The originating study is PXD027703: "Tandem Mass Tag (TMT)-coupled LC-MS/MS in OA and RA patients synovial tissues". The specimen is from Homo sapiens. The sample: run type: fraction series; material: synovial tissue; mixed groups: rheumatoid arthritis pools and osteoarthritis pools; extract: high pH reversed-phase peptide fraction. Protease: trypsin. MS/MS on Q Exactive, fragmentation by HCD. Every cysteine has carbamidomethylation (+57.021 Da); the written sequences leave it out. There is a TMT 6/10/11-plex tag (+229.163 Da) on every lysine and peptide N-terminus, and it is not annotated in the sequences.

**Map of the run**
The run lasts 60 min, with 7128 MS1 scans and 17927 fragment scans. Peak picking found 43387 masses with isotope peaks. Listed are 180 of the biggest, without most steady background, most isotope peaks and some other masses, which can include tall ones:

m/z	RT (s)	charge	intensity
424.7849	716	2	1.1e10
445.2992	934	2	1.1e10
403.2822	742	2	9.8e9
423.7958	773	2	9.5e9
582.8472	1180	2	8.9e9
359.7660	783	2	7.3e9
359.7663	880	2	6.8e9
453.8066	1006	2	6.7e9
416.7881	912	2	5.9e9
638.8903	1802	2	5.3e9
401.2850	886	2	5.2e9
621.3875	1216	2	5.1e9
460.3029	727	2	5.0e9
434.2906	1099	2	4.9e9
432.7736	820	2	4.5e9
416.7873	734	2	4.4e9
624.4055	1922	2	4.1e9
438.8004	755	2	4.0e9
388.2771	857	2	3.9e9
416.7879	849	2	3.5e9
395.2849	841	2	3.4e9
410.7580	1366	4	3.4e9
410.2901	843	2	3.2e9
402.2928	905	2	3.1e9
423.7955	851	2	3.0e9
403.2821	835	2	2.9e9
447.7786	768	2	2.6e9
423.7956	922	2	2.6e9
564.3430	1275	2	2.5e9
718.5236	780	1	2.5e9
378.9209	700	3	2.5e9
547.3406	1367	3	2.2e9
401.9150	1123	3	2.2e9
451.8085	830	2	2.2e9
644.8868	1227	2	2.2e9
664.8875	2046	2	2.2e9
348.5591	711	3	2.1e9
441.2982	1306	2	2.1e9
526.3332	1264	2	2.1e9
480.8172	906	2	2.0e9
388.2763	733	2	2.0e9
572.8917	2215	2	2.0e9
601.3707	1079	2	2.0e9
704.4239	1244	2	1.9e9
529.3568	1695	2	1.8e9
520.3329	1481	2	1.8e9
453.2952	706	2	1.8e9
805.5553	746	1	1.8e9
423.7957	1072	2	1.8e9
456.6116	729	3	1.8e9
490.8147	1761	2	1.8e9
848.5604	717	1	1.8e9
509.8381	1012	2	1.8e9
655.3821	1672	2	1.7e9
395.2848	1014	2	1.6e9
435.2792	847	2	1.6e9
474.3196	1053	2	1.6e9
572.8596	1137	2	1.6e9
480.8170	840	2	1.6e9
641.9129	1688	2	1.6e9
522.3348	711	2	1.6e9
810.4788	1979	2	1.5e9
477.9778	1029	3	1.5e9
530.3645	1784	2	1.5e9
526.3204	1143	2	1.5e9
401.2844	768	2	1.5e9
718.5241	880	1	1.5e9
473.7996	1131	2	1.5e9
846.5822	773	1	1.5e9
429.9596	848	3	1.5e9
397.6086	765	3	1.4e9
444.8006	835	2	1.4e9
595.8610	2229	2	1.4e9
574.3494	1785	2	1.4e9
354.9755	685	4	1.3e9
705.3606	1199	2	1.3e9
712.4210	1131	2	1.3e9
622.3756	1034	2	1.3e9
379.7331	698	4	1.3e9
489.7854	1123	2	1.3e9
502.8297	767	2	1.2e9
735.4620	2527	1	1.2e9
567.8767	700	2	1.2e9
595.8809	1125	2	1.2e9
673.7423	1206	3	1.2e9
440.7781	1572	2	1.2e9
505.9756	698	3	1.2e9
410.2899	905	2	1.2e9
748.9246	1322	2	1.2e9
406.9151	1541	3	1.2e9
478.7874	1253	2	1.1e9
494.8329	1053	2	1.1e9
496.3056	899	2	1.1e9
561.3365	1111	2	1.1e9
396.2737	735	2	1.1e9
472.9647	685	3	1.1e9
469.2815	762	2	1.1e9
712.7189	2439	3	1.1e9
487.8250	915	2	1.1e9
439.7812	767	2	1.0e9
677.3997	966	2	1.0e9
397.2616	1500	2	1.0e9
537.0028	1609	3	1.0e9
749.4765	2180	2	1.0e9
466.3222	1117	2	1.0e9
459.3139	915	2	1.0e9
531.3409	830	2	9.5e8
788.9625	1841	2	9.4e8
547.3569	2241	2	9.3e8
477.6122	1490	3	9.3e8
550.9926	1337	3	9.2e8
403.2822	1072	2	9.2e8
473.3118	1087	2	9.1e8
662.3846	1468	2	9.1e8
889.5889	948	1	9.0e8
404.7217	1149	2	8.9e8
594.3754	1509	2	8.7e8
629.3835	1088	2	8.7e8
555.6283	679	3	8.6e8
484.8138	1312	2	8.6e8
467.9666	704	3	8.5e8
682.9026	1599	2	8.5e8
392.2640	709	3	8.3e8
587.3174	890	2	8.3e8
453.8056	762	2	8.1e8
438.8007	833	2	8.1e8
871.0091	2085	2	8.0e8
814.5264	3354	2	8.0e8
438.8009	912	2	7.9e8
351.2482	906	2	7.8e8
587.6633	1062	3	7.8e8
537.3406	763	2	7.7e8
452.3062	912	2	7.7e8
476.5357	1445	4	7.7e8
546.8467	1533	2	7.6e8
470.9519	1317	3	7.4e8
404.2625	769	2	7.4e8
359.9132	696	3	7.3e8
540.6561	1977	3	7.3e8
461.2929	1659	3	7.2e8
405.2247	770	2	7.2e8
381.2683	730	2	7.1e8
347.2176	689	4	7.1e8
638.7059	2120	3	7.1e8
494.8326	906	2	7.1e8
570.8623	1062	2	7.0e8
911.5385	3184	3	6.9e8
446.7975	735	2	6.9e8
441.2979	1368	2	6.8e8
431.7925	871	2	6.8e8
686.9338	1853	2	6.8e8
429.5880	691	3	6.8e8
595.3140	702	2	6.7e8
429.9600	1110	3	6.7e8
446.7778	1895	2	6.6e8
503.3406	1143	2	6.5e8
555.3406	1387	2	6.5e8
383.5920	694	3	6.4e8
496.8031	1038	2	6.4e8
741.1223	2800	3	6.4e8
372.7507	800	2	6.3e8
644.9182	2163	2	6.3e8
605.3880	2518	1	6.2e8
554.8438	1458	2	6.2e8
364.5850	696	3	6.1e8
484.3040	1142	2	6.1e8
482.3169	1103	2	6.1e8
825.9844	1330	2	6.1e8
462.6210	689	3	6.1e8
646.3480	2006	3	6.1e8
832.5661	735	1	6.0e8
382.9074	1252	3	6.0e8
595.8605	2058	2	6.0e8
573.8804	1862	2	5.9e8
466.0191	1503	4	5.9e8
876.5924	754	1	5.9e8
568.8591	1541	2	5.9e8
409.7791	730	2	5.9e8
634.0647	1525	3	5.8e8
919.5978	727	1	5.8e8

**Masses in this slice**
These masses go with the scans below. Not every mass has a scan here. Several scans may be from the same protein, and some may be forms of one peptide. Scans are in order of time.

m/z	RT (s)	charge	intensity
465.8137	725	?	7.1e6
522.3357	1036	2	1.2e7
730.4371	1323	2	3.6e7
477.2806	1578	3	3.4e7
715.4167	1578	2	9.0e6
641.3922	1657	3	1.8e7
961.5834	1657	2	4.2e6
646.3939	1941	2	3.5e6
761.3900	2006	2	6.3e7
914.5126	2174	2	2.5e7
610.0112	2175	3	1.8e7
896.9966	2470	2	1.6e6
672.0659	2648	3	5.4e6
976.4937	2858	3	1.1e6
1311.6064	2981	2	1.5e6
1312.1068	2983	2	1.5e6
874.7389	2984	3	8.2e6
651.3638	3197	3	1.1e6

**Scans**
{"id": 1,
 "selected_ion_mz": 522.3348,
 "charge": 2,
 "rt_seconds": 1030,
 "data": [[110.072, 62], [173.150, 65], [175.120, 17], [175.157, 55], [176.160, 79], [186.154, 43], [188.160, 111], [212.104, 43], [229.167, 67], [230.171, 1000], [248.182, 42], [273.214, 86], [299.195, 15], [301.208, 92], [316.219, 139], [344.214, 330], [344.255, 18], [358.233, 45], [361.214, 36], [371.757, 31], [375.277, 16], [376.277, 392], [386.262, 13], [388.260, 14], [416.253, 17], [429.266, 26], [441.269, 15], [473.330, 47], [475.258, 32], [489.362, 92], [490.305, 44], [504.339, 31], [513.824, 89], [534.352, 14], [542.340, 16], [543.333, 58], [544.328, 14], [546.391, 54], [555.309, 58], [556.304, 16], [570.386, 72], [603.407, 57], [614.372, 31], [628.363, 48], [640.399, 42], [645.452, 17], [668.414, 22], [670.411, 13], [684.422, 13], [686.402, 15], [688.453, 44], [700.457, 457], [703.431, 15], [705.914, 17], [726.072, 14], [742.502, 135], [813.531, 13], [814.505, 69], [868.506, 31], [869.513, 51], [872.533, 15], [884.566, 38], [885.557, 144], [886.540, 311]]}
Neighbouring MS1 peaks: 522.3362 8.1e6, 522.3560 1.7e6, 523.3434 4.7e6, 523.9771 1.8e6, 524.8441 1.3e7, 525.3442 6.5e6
Peak identities: cleaved tag 230.171 | y_5 700.457 | y_1 376.277 | b_2 344.214 | a_2 316.219 | y_2 489.362 | parent-NH3²⁺ 513.824 | b_5 555.309 | y_4 603.407 | y_3 546.391 | int(GPG) 212.104 | b_3 441.269
Candidate: GGPGGLK (confidence 0.98)
Source protein: Spermatogenesis-associated protein 8 (SPATA8, Q6RVD6)

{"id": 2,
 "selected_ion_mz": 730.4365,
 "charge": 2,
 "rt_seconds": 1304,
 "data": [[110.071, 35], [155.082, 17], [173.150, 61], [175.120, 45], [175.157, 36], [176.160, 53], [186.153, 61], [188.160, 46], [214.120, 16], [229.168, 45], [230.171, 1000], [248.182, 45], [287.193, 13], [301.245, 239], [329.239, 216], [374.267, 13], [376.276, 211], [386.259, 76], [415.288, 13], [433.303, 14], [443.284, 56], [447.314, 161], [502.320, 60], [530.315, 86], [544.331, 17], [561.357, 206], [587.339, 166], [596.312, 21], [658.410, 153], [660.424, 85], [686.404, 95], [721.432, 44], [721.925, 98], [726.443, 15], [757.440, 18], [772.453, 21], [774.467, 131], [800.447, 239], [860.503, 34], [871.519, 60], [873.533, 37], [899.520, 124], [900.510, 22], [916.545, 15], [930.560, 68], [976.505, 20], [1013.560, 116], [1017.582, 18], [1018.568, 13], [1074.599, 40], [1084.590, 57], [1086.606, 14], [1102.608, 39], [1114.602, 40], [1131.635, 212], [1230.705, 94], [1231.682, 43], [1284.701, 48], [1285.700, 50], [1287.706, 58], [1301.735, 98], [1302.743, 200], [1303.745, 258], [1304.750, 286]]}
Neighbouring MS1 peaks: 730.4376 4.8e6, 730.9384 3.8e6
Peak identities: cleaved tag 230.171 | a_1 301.245 | b_7 800.447 | b_1 329.239 | y_10 1131.635 | y_1 376.276 | y_3 561.357 | b_5 587.339 | y_2 447.314 | a_6 658.410 | y_5 774.467 | b_8 899.520 | b_9 1013.560 | parent-NH3²⁺ 721.925 | b_6 686.404 | b_4 530.315 | y_4 660.424 | b_2 386.259 | y_7 930.560 | a_4 502.320 | a_8 871.519 | b_10 1084.590 | b_3 443.284 | parent-H2O²⁺ 721.432 | y_10-NH3 1114.602 | y_6 873.533 | a_7 772.453 | y_8 1017.582 | y_5-NH3 757.440 | y_3-NH3 544.331 | int(VN) 214.120 | a_3 415.288
Candidate: VGGSGVNVNAK (confidence 0.99)
Source protein: Neuroblast differentiation-associated protein AHNAK (AHNAK, Q09666)

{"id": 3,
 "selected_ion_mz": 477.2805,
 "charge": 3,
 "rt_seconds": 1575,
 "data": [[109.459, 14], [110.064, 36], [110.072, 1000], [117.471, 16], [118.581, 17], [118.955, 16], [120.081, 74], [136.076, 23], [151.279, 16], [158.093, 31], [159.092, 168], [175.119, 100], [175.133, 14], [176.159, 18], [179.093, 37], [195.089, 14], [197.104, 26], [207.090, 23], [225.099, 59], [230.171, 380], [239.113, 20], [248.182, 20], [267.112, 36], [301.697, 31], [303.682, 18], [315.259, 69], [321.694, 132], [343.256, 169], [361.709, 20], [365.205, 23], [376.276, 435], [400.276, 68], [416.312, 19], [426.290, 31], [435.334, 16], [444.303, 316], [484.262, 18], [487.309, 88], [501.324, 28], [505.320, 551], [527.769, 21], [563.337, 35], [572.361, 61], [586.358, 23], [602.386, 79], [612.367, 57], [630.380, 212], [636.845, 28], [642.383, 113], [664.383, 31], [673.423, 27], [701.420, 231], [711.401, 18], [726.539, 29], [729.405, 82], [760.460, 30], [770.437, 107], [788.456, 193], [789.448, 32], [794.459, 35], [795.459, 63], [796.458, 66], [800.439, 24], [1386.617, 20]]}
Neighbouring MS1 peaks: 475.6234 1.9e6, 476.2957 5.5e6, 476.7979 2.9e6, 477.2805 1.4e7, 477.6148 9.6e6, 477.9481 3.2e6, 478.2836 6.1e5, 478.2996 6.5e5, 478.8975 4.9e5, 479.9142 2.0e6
Peak identities: Imm-H 110.072 | y_2 505.320 | y_1 376.276 | cleaved tag 230.171 | b_2 444.303 | b_4 701.420 | b_3 630.380 | b_5 788.456 | b_1 343.256 | Imm-W 159.092 | y_3²⁺ 321.694 | y_3 642.383 | b_5-H2O 770.437 | y_2-H2O 487.309 | y_4 729.405 | a_3 602.386 | a_1 315.259 | int(SH) 225.099 | b_3-H2O 612.367 | int(HE) 267.112 | b_2-H2O 426.290 | a_5 760.460 | a_4 673.423 | int(SH-CO) 197.104 | y_5 800.439 | int(SH-H2O) 207.090 | y_4²⁺ 365.205 | int(HE-CO) 239.113 | a_2 416.312 | y_4-H2O 711.401
Candidate: LTWASHEK (confidence 0.99)
Source protein: Protein S100-A9 (S100A9, P06702)

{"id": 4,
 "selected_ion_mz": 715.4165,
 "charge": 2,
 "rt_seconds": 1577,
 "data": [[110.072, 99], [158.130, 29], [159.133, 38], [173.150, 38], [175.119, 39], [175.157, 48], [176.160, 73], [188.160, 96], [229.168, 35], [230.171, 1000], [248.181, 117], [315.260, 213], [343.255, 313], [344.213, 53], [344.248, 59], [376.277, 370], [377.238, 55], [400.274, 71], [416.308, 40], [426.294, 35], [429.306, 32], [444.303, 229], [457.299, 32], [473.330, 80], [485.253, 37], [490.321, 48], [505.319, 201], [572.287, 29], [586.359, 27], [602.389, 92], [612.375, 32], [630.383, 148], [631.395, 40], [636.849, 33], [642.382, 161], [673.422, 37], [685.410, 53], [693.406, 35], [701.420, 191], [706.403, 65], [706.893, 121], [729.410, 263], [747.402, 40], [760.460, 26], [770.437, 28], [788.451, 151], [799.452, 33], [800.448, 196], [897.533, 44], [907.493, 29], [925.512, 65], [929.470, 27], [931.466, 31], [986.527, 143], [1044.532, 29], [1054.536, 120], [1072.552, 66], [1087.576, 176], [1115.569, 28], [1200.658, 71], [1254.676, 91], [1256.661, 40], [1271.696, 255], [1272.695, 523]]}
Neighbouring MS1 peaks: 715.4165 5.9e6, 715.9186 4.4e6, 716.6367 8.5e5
Same neutral mass as scan 3, in a different charge state and at about the same time. The peaks in common include scan 3's b_3, b_4, b_5, y_1, y_2, y_3, y_4 and y_5.
Peak identities: cleaved tag 230.171 | y_1 376.277 | b_1 343.255 | y_4 729.410 | b_2 444.303 | a_1 315.260 | y_2 505.319 | y_5 800.448 | b_4 701.420 | y_7 1087.576 | y_3 642.382 | b_5 788.451 | b_3 630.383 | y_6 986.527 | Imm-H 110.072 | a_3 602.389 | parent-H2O²⁺ 706.403 | b_6 925.512 | a_2 416.308 | a_4 673.422 | y_6-NH3²⁺ 485.253 | b_2-H2O 426.294 | b_3-H2O 612.375 | b_6-H2O 907.493 | b_5-H2O 770.437 | a_5 760.460
Candidate: LTWASHEK (confidence 0.99)
Source protein: Protein S100-A9 (S100A9, P06702)

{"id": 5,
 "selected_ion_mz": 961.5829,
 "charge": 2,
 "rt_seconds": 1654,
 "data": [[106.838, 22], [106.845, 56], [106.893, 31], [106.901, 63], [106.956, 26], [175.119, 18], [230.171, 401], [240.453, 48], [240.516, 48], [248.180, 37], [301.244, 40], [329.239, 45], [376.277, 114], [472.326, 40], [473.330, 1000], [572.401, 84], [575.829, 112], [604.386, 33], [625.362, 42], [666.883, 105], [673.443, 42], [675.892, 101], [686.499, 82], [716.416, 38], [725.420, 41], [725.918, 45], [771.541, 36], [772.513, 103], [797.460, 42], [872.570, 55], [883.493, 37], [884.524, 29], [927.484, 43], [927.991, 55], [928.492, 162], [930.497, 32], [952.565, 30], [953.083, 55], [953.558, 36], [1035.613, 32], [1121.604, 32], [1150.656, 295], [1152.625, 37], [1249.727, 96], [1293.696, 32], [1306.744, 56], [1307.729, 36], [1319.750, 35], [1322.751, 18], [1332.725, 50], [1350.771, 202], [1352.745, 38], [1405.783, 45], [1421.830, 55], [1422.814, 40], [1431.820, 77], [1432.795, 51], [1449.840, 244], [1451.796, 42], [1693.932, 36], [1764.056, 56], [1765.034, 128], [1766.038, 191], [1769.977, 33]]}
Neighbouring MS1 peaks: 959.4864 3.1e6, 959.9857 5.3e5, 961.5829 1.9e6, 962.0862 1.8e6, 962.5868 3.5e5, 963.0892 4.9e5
Peak identities: y_2 473.330 | cleaved tag 230.171 | b_6 1150.656 | b_9 1449.840 | b_8 1350.771 | y_1 376.277 | b_6²⁺ 575.829 | b_8-H2O²⁺ 666.883 | y_5 772.513 | b_8²⁺ 675.892 | b_7 1249.727 | y_3 572.401 | b_2 686.499 | b_9-H2O 1431.820 | b_4 872.570 | parent-NH3²⁺ 953.083 | b_9-NH3 1432.795 | b_1 329.239 | b_9²⁺ isotope 725.918 | y_10²⁺ 797.460 | y_4 673.443 | b_7²⁺ 625.362 | b_9²⁺ 725.420 | a_1 301.244 | b_9-H2O²⁺ 716.416 | b_5 1035.613 | parent-H2O²⁺ 952.565
Candidate: VKGEYDVTVPK (confidence 0.99)
Source protein: Neuroblast differentiation-associated protein AHNAK (AHNAK, Q09666)

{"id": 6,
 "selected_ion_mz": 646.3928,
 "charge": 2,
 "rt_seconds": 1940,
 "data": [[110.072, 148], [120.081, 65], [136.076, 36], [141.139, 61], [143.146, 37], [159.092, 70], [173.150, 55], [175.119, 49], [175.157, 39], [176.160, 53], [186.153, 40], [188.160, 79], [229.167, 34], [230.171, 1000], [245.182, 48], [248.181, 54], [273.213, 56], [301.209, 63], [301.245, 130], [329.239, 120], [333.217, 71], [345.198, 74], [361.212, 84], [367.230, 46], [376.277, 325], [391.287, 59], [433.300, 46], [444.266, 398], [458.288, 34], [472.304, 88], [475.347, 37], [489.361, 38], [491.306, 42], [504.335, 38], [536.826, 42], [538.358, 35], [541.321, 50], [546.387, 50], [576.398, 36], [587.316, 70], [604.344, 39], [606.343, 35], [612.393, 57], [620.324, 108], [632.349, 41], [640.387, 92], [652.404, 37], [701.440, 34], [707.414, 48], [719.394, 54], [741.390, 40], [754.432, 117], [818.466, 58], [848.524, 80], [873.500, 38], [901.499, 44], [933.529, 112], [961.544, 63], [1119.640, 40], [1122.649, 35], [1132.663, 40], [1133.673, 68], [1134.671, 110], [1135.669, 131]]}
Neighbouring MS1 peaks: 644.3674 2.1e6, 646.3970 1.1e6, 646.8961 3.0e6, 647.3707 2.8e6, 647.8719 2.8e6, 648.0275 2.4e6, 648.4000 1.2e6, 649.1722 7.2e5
Peak identities: -
Candidate: unassigned

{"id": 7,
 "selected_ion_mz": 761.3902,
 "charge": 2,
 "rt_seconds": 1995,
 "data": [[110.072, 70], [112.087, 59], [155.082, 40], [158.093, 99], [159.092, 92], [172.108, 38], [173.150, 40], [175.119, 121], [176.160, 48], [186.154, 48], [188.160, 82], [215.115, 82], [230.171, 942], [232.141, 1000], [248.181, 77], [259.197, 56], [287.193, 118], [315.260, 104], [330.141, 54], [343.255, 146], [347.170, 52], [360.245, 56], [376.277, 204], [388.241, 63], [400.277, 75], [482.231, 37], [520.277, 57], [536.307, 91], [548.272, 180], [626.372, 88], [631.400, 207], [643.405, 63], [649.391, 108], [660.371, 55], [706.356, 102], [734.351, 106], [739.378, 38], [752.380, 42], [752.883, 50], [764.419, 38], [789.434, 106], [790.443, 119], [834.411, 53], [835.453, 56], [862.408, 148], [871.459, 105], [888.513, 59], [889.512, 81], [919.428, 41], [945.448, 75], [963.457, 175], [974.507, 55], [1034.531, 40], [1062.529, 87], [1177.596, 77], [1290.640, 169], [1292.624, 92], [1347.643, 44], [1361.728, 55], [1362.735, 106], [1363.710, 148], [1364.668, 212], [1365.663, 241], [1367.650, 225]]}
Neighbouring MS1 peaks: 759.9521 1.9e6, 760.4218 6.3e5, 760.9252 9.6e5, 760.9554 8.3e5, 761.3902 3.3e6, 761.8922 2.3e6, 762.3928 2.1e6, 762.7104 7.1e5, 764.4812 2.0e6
Peak identities: y_2 232.141 | cleaved tag 230.171 | b_3 548.272 | b_6 963.457 | b_9 1290.640 | b_5 862.408 | y_1 175.119 | b_1 287.193 | b_4 734.351 | a_4 706.356 | y_1-NH3 158.093 | Imm-W 159.092 | b_7 1062.529 | y_2-NH3 215.115 | b_6-H2O 945.448 | b_2 388.241 | Imm-R-NH3 112.087 | a_3 520.277 | a_1 259.197 | a_2 360.245 | y_6 660.371 | y_8 974.507 | y_3-NH3 330.141 | a_5 834.411 | y_3 347.170 | parent-NH3²⁺ 752.883 | parent-H2O²⁺ 752.380 | a_7 1034.531
Candidate: GTCWQTVIDGR (confidence 0.99)
Source protein: Fibrillin-1 (FBN1, P35555)

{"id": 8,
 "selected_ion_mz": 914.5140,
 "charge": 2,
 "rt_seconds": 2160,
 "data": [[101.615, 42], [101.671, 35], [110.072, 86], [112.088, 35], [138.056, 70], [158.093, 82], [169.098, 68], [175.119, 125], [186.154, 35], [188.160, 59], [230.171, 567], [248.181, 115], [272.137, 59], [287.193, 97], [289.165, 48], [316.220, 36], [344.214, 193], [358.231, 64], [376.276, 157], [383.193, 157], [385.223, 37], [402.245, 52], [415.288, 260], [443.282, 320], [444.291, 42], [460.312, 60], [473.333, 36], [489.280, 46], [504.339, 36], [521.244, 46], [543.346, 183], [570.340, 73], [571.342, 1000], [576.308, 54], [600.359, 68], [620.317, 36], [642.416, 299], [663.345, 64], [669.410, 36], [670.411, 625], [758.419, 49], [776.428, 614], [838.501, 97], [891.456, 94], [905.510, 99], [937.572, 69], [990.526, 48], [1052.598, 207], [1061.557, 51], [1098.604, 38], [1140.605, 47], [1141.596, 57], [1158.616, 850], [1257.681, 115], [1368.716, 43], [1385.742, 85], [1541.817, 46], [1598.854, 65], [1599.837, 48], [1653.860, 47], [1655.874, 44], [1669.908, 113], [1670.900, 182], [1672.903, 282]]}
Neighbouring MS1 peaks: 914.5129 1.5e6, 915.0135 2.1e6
Peak identities: b_4 571.342 | y_12 1158.616 | b_5 670.411 | y_8 776.428 | cleaved tag 230.171 | b_3 443.282 | a_5 642.416 | a_3 415.288 | b_9 1052.598 | b_2 344.214 | a_4 543.346 | int(PAVD) 383.193 | y_1 175.119 | y_13 1257.681 | parent-H2O²⁺ 905.510 | b_1 287.193 | b_7 838.501 | y_9 891.456 | y_14 1385.742 | y_1-NH3 158.093 | b_8 937.572 | int(PA) 169.098 | y_7 663.345 | y_3-NH3 272.137 | y_12-NH3 1141.596 | y_6 576.308 | y_4 402.245 | y_11 1061.557 | y_8-H2O 758.419 | y_10 990.526 | y_3 289.165 | y_12-H2O 1140.605 | y_5 489.280 | y_14-NH3 1368.716 | y_4-NH3 385.223 | a_2 316.220 | Imm-R-NH3 112.088
Candidate: GGVQVPAVDISSSLGGR (confidence 0.99)
Source protein: Neuroblast differentiation-associated protein AHNAK (AHNAK, Q09666)

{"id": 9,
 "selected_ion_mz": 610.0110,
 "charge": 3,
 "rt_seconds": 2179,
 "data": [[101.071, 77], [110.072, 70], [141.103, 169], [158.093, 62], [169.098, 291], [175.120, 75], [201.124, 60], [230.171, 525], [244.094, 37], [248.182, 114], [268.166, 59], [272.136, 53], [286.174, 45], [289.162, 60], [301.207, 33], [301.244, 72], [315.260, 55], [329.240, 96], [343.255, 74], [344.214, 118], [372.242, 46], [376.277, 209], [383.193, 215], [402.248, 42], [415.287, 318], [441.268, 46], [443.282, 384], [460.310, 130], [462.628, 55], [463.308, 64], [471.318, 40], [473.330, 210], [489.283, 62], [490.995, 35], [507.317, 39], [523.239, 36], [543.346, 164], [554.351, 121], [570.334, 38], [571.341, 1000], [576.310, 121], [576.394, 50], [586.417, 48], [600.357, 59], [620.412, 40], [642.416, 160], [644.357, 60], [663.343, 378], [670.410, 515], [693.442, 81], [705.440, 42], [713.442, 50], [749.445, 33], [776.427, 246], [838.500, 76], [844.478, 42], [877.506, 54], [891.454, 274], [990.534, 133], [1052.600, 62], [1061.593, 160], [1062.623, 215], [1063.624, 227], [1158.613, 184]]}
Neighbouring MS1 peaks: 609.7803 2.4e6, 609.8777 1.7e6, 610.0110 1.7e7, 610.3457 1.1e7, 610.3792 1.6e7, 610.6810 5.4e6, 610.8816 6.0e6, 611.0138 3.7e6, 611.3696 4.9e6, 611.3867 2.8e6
The same neutral mass as scan 8, in a different charge state and at about the same time. The peaks in common include scan 8's y_3, y_4, y_5, y_6, y_7, y_8, y_9 and y_12.
Peak identities: b_4 571.341 | cleaved tag 230.171 | b_5 670.410 | b_3 443.282 | y_7 663.343 | a_3 415.287 | int(PA) 169.098 | y_9 891.454 | y_8 776.427 | int(PAVD) 383.193 | y_12 1158.613 | int(PA-CO) 141.103 | a_4 543.346 | a_5 642.416 | y_6 576.310 | b_2 344.214 | Imm-Q 101.071 | b_7 838.500 | y_1 175.120 | y_5 489.283 | y_1-NH3 158.093 | b_9 1052.600 | y_3 289.162 | int(IS) 201.124 | int(VPA) 268.166 | y_3-NH3 272.136 | y_4 402.248 | b_6-H2O 749.445
Candidate: GGVQVPAVDISSSLGGR (confidence 0.99)
Source protein: Neuroblast differentiation-associated protein AHNAK (AHNAK, Q09666)

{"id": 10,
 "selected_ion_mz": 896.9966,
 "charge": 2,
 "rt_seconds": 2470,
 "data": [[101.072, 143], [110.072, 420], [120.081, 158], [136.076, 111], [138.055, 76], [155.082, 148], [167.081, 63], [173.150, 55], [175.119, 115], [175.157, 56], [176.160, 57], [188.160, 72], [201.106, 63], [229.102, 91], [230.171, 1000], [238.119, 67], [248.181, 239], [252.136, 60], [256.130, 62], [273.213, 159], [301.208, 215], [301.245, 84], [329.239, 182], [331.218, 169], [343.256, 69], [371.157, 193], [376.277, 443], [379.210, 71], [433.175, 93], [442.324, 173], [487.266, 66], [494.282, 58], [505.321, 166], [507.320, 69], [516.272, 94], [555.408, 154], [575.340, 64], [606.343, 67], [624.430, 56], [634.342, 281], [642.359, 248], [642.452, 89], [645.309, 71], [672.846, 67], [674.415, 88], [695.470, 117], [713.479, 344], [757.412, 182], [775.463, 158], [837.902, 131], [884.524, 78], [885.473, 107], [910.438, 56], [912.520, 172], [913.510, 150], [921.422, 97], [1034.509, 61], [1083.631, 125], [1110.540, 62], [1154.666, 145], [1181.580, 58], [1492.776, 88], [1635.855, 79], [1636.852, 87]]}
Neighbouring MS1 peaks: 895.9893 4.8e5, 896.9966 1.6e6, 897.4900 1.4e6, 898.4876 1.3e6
Peak identities: cleaved tag 230.171 | y_1 376.277 | b_1 301.208 | a_1 273.213 | y_11 1492.776 | y_2 507.320 | y_7 1110.540 | y_8 1181.580 | y_5 910.438
Candidate: APTLASLENCMK (confidence 0.90)
Source protein: Translocation protein SEC63 homolog (SEC63, Q9UGP8)

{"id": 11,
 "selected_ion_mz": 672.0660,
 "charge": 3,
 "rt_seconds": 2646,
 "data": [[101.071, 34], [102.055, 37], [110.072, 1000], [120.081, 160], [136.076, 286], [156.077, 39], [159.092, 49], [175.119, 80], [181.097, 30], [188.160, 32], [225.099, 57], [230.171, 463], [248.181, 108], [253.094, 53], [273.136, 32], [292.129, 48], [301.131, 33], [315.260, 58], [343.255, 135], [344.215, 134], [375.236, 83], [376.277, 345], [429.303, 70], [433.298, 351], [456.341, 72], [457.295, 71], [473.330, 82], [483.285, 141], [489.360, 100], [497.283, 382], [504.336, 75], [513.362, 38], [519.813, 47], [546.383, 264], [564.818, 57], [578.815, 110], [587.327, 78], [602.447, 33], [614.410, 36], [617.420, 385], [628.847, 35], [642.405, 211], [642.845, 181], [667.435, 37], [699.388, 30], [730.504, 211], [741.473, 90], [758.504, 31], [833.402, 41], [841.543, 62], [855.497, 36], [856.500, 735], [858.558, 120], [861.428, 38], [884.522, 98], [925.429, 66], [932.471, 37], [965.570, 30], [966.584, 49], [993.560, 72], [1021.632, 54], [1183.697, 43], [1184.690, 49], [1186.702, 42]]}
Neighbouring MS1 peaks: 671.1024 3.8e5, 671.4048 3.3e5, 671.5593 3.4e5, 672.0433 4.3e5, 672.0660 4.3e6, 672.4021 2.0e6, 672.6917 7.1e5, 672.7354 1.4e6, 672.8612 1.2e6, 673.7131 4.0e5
Peak identities: Imm-H 110.072 | b_6 856.500 | cleaved tag 230.171 | y_4 617.420 | b_7²⁺ 497.283 | y_2 433.298 | y_1 376.277 | Imm-Y 136.076 | y_3 546.383 | y_5 730.504 | b_4 642.405 | b_9²⁺ 642.845 | b_1 343.255 | y_6 858.558 | b_8²⁺ 578.815 | b_5 741.473 | b_7 993.560 | b_2 456.341 | y_6-NH3 841.543 | a_1 315.260 | int(DH-CO) 225.099 | y_7 1021.632 | int(DH) 253.094 | int(YQ) 292.129 | b_3 513.362 | Imm-E 102.055 | a_4 614.410 | y_9-NH3²⁺ 628.847 | Imm-Q 101.071 | int(HY) 301.131 | int(HY-CO) 273.136 | a_7 965.570 | b_10²⁺ 699.388
Candidate: LLGEVDHYQLALGK (confidence 0.99)
Source protein: Ficolin-3 (FCN3, O75636)

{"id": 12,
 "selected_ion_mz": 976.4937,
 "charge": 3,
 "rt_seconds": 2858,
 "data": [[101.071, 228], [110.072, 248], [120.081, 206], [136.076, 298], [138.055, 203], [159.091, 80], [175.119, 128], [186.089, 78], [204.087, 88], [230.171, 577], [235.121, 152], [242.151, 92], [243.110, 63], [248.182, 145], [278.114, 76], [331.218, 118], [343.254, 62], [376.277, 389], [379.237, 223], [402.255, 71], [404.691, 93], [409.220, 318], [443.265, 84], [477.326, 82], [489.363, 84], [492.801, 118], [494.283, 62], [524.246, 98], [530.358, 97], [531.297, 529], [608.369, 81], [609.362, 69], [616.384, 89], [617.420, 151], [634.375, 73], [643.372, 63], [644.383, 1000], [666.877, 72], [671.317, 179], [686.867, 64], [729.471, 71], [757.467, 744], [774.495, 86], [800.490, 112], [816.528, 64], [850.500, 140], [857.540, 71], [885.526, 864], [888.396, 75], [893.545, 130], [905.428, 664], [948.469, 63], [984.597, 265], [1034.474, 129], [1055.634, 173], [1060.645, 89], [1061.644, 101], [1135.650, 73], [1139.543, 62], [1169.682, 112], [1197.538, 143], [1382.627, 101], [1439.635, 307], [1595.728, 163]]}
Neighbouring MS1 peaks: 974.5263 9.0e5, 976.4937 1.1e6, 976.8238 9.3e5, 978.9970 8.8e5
Peak identities: b_4 644.383 | b_6 885.526 | b_5 757.467 | y_7 905.428 | cleaved tag 230.171 | b_3 531.297 | y_3 409.220 | y_12 1439.635 | Imm-Y 136.076 | b_7 984.597 | Imm-H 110.072 | Imm-Q 101.071 | Imm-F 120.081 | y_5 671.317 | b_8 1055.634 | y_14 1595.728 | int(PH) 235.121 | y_9 1197.538 | y_8 1034.474 | y_1 175.119 | b_1 331.218 | b_9 1169.682 | y_11 1382.627 | y_4 524.246 | y_6²⁺ 404.691 | int(LQ) 242.151 | a_4 616.384 | int(AN) 186.089 | int(NY) 278.114 | y_7-NH3 888.396 | b_2 402.255 | a_5 729.471 | int(GGQ) 243.110
Candidate: TAELLQVANYGVGGQYEPHFDFSR (confidence 0.99)
Source protein: Prolyl 4-hydroxylase subunit alpha-2 (P4HA2, O15460)

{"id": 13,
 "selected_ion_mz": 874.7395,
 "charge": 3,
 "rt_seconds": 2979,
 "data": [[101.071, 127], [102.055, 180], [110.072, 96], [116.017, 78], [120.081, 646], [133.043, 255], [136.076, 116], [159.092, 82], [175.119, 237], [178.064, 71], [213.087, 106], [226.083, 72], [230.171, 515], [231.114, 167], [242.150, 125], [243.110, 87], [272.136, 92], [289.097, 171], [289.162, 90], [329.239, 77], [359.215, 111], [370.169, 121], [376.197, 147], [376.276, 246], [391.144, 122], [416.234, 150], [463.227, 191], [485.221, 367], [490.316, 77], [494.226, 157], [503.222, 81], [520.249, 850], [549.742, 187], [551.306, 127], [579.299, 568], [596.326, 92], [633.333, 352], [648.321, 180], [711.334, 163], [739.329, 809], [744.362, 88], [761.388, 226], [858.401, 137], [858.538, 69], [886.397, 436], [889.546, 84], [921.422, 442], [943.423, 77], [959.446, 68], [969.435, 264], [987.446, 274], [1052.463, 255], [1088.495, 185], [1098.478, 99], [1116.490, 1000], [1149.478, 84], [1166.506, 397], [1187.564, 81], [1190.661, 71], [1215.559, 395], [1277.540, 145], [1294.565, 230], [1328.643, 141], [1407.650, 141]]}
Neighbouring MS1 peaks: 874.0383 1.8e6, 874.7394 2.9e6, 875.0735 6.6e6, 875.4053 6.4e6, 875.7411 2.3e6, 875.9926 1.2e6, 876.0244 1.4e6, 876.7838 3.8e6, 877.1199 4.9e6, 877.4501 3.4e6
Peak identities: b_7 1116.490 | y_5 520.249 | b_4 739.329 | Imm-F 120.081 | b_3 579.299 | cleaved tag 230.171 | y_8 921.422 | b_5 886.397 | y_10 1166.506 | b_8 1215.559 | y_6 633.333 | b_6 987.446 | b_6-H2O 969.435 | Imm-C(cam) 133.043 | y_9 1052.463 | y_1 175.119 | y_11 1294.565 | y_7 761.388 | y_4 463.227 | a_7 1088.495 | Imm-E 102.055 | int(CQ) 289.097 | a_4 711.334 | b_2 416.234 | y_3 376.197 | y_11-NH3 1277.540 | b_9 1328.643 | y_12 1407.650 | a_5 858.401 | a_3 551.306 | Imm-Q 101.071 | int(LQ) 242.150 | Imm-Y 136.076 | b_1 359.215 | b_7-H2O 1098.478 | y_2-NH3 272.136 | y_2 289.162 | y_7-NH3 744.362 | int(QN) 243.110 | y_10-NH3 1149.478 | y_5-NH3 503.222 | a_8 1187.564 | a_6 959.446
Candidate: EGYCFTEVLQNMCQIGSSNR (confidence 0.99)
Source protein: Fibrillin-1 (FBN1, P35555)

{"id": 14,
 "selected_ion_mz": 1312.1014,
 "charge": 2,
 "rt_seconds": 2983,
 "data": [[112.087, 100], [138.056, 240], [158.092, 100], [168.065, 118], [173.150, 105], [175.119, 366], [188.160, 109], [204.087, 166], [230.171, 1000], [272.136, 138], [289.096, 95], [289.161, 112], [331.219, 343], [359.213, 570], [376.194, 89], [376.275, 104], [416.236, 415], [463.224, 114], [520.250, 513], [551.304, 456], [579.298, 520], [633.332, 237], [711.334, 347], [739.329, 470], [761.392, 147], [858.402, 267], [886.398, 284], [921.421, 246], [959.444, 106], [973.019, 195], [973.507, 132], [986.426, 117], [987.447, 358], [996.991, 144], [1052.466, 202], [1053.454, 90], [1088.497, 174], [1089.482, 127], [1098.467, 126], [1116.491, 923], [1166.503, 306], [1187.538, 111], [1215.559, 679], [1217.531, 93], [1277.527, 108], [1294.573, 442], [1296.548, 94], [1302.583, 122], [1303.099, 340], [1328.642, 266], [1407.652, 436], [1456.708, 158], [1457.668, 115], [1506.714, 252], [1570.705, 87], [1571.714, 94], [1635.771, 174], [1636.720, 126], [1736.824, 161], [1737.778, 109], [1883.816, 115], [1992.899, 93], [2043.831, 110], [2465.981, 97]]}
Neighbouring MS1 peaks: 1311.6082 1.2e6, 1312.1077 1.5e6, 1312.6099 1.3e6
Peak identities: cleaved tag 230.171 | b_7 1116.491 | b_8 1215.559 | b_1 359.213 | b_3 579.298 | y_5 520.250 | b_4 739.329 | a_3 551.304 | y_11 1294.573 | y_12 1407.652 | b_2 416.236 | y_1 175.119 | b_6 987.447 | a_4 711.334 | a_1 331.219 | parent-NH3²⁺ 1303.099 | y_10 1166.503 | b_5 886.398 | a_5 858.402 | b_9 1328.642 | y_13 1506.714 | y_8 921.421 | y_6 633.332 | y_9 1052.466 | a_7 1088.497 | y_14 1635.771 | y_15 1736.824 | b_10 1456.708 | y_7 761.392 | y_2-NH3 272.136 | b_7-H2O 1098.467 | parent-H2O²⁺ 1302.583 | y_4 463.224 | y_2 289.161 | y_11-NH3 1277.527 | Imm-R-NH3 112.087 | y_1-NH3 158.092 | int(CQ) 289.096 | y_3 376.194
Candidate: EGYCFTEVLQNMCQIGSSNR via the M+1 peak (confidence 0.99)
Source protein: Fibrillin-1 (FBN1, P35555)

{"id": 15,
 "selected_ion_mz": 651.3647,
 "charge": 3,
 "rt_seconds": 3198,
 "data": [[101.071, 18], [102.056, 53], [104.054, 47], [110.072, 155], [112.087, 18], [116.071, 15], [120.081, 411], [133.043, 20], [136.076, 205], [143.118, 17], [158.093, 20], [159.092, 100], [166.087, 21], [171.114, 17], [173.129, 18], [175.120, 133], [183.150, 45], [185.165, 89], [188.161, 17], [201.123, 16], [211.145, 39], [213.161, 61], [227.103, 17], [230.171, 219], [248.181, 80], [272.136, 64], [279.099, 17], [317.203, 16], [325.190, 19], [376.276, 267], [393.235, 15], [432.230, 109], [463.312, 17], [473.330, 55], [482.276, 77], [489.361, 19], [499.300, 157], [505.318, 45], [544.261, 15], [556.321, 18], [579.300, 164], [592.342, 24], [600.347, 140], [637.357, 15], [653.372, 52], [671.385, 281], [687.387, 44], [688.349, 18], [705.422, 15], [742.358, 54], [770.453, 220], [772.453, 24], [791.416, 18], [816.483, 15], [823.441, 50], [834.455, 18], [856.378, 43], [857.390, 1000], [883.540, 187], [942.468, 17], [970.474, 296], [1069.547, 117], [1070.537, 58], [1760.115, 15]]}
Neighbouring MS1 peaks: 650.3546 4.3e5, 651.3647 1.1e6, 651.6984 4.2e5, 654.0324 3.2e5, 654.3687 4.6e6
Peak identities: b_5 857.390 | Imm-F 120.081 | b_6 970.474 | y_6 671.385 | y_7 770.453 | cleaved tag 230.171 | Imm-Y 136.076 | y_8 883.540 | b_3 579.300 | y_4 499.300 | y_5 600.347 | y_1 175.120 | b_7 1069.547 | b_2 432.230 | int(IV-CO) 185.165 | y_4-NH3 482.276 | y_2-NH3 272.136 | int(IV) 213.161 | b_4 742.358 | y_6-H2O 653.372 | int(PL-CO) 183.150 | int(PL) 211.145 | y_1-NH3 158.093 | int(PLN) 325.190 | Imm-R-NH3 112.087 | int(VA-CO) 143.118 | int(VA) 171.114 | int(YD) 279.099 | b_1 317.203
Candidate: SDFYDIVLVATPLNR (confidence 0.99)
Source protein: Prenylcysteine oxidase 1 (PCYOX1, Q9UHG3)

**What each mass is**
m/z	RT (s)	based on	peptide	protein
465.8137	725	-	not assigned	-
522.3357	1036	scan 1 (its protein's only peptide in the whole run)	GGPGGLK	SPATA8 (rests on one peptide)
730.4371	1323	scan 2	VGGSGVNVNAK	AHNAK
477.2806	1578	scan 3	LTWASHEK	S100A9
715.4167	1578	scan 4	LTWASHEK	S100A9
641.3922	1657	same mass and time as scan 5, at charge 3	VKGEYDVTVPK	AHNAK
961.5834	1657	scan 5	VKGEYDVTVPK	AHNAK
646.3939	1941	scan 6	not assigned	-
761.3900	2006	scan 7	GTCWQTVIDGR	FBN1
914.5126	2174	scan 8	GGVQVPAVDISSSLGGR	AHNAK
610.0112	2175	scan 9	GGVQVPAVDISSSLGGR	AHNAK
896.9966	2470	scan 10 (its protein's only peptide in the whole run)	APTLASLENCMK	SEC63 (rests on one peptide)
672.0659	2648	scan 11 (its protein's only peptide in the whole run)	LLGEVDHYQLALGK	FCN3 (rests on one peptide)
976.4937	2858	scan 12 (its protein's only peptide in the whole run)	TAELLQVANYGVGGQYEPHFDFSR	P4HA2 (rests on one peptide)
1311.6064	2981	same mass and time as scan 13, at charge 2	EGYCFTEVLQNMCQIGSSNR	FBN1
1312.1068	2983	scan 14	EGYCFTEVLQNMCQIGSSNR via the M+1 peak	FBN1
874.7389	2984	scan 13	EGYCFTEVLQNMCQIGSSNR	FBN1
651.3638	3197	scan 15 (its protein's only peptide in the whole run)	SDFYDIVLVATPLNR	PCYOX1 (rests on one peptide)

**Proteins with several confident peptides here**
- Scans 2, 5, 8 and 9: 3 peptides of Neuroblast differentiation-associated protein AHNAK (AHNAK, Q09666). These scans cover residues 253-263, 271-287 and 711-721 of its 5890 residues.
- Scans 7, 13 and 14: 2 peptides of Fibrillin-1 (FBN1, P35555). These scans cover residues 851-861 and 2336-2355 of its 2871 residues.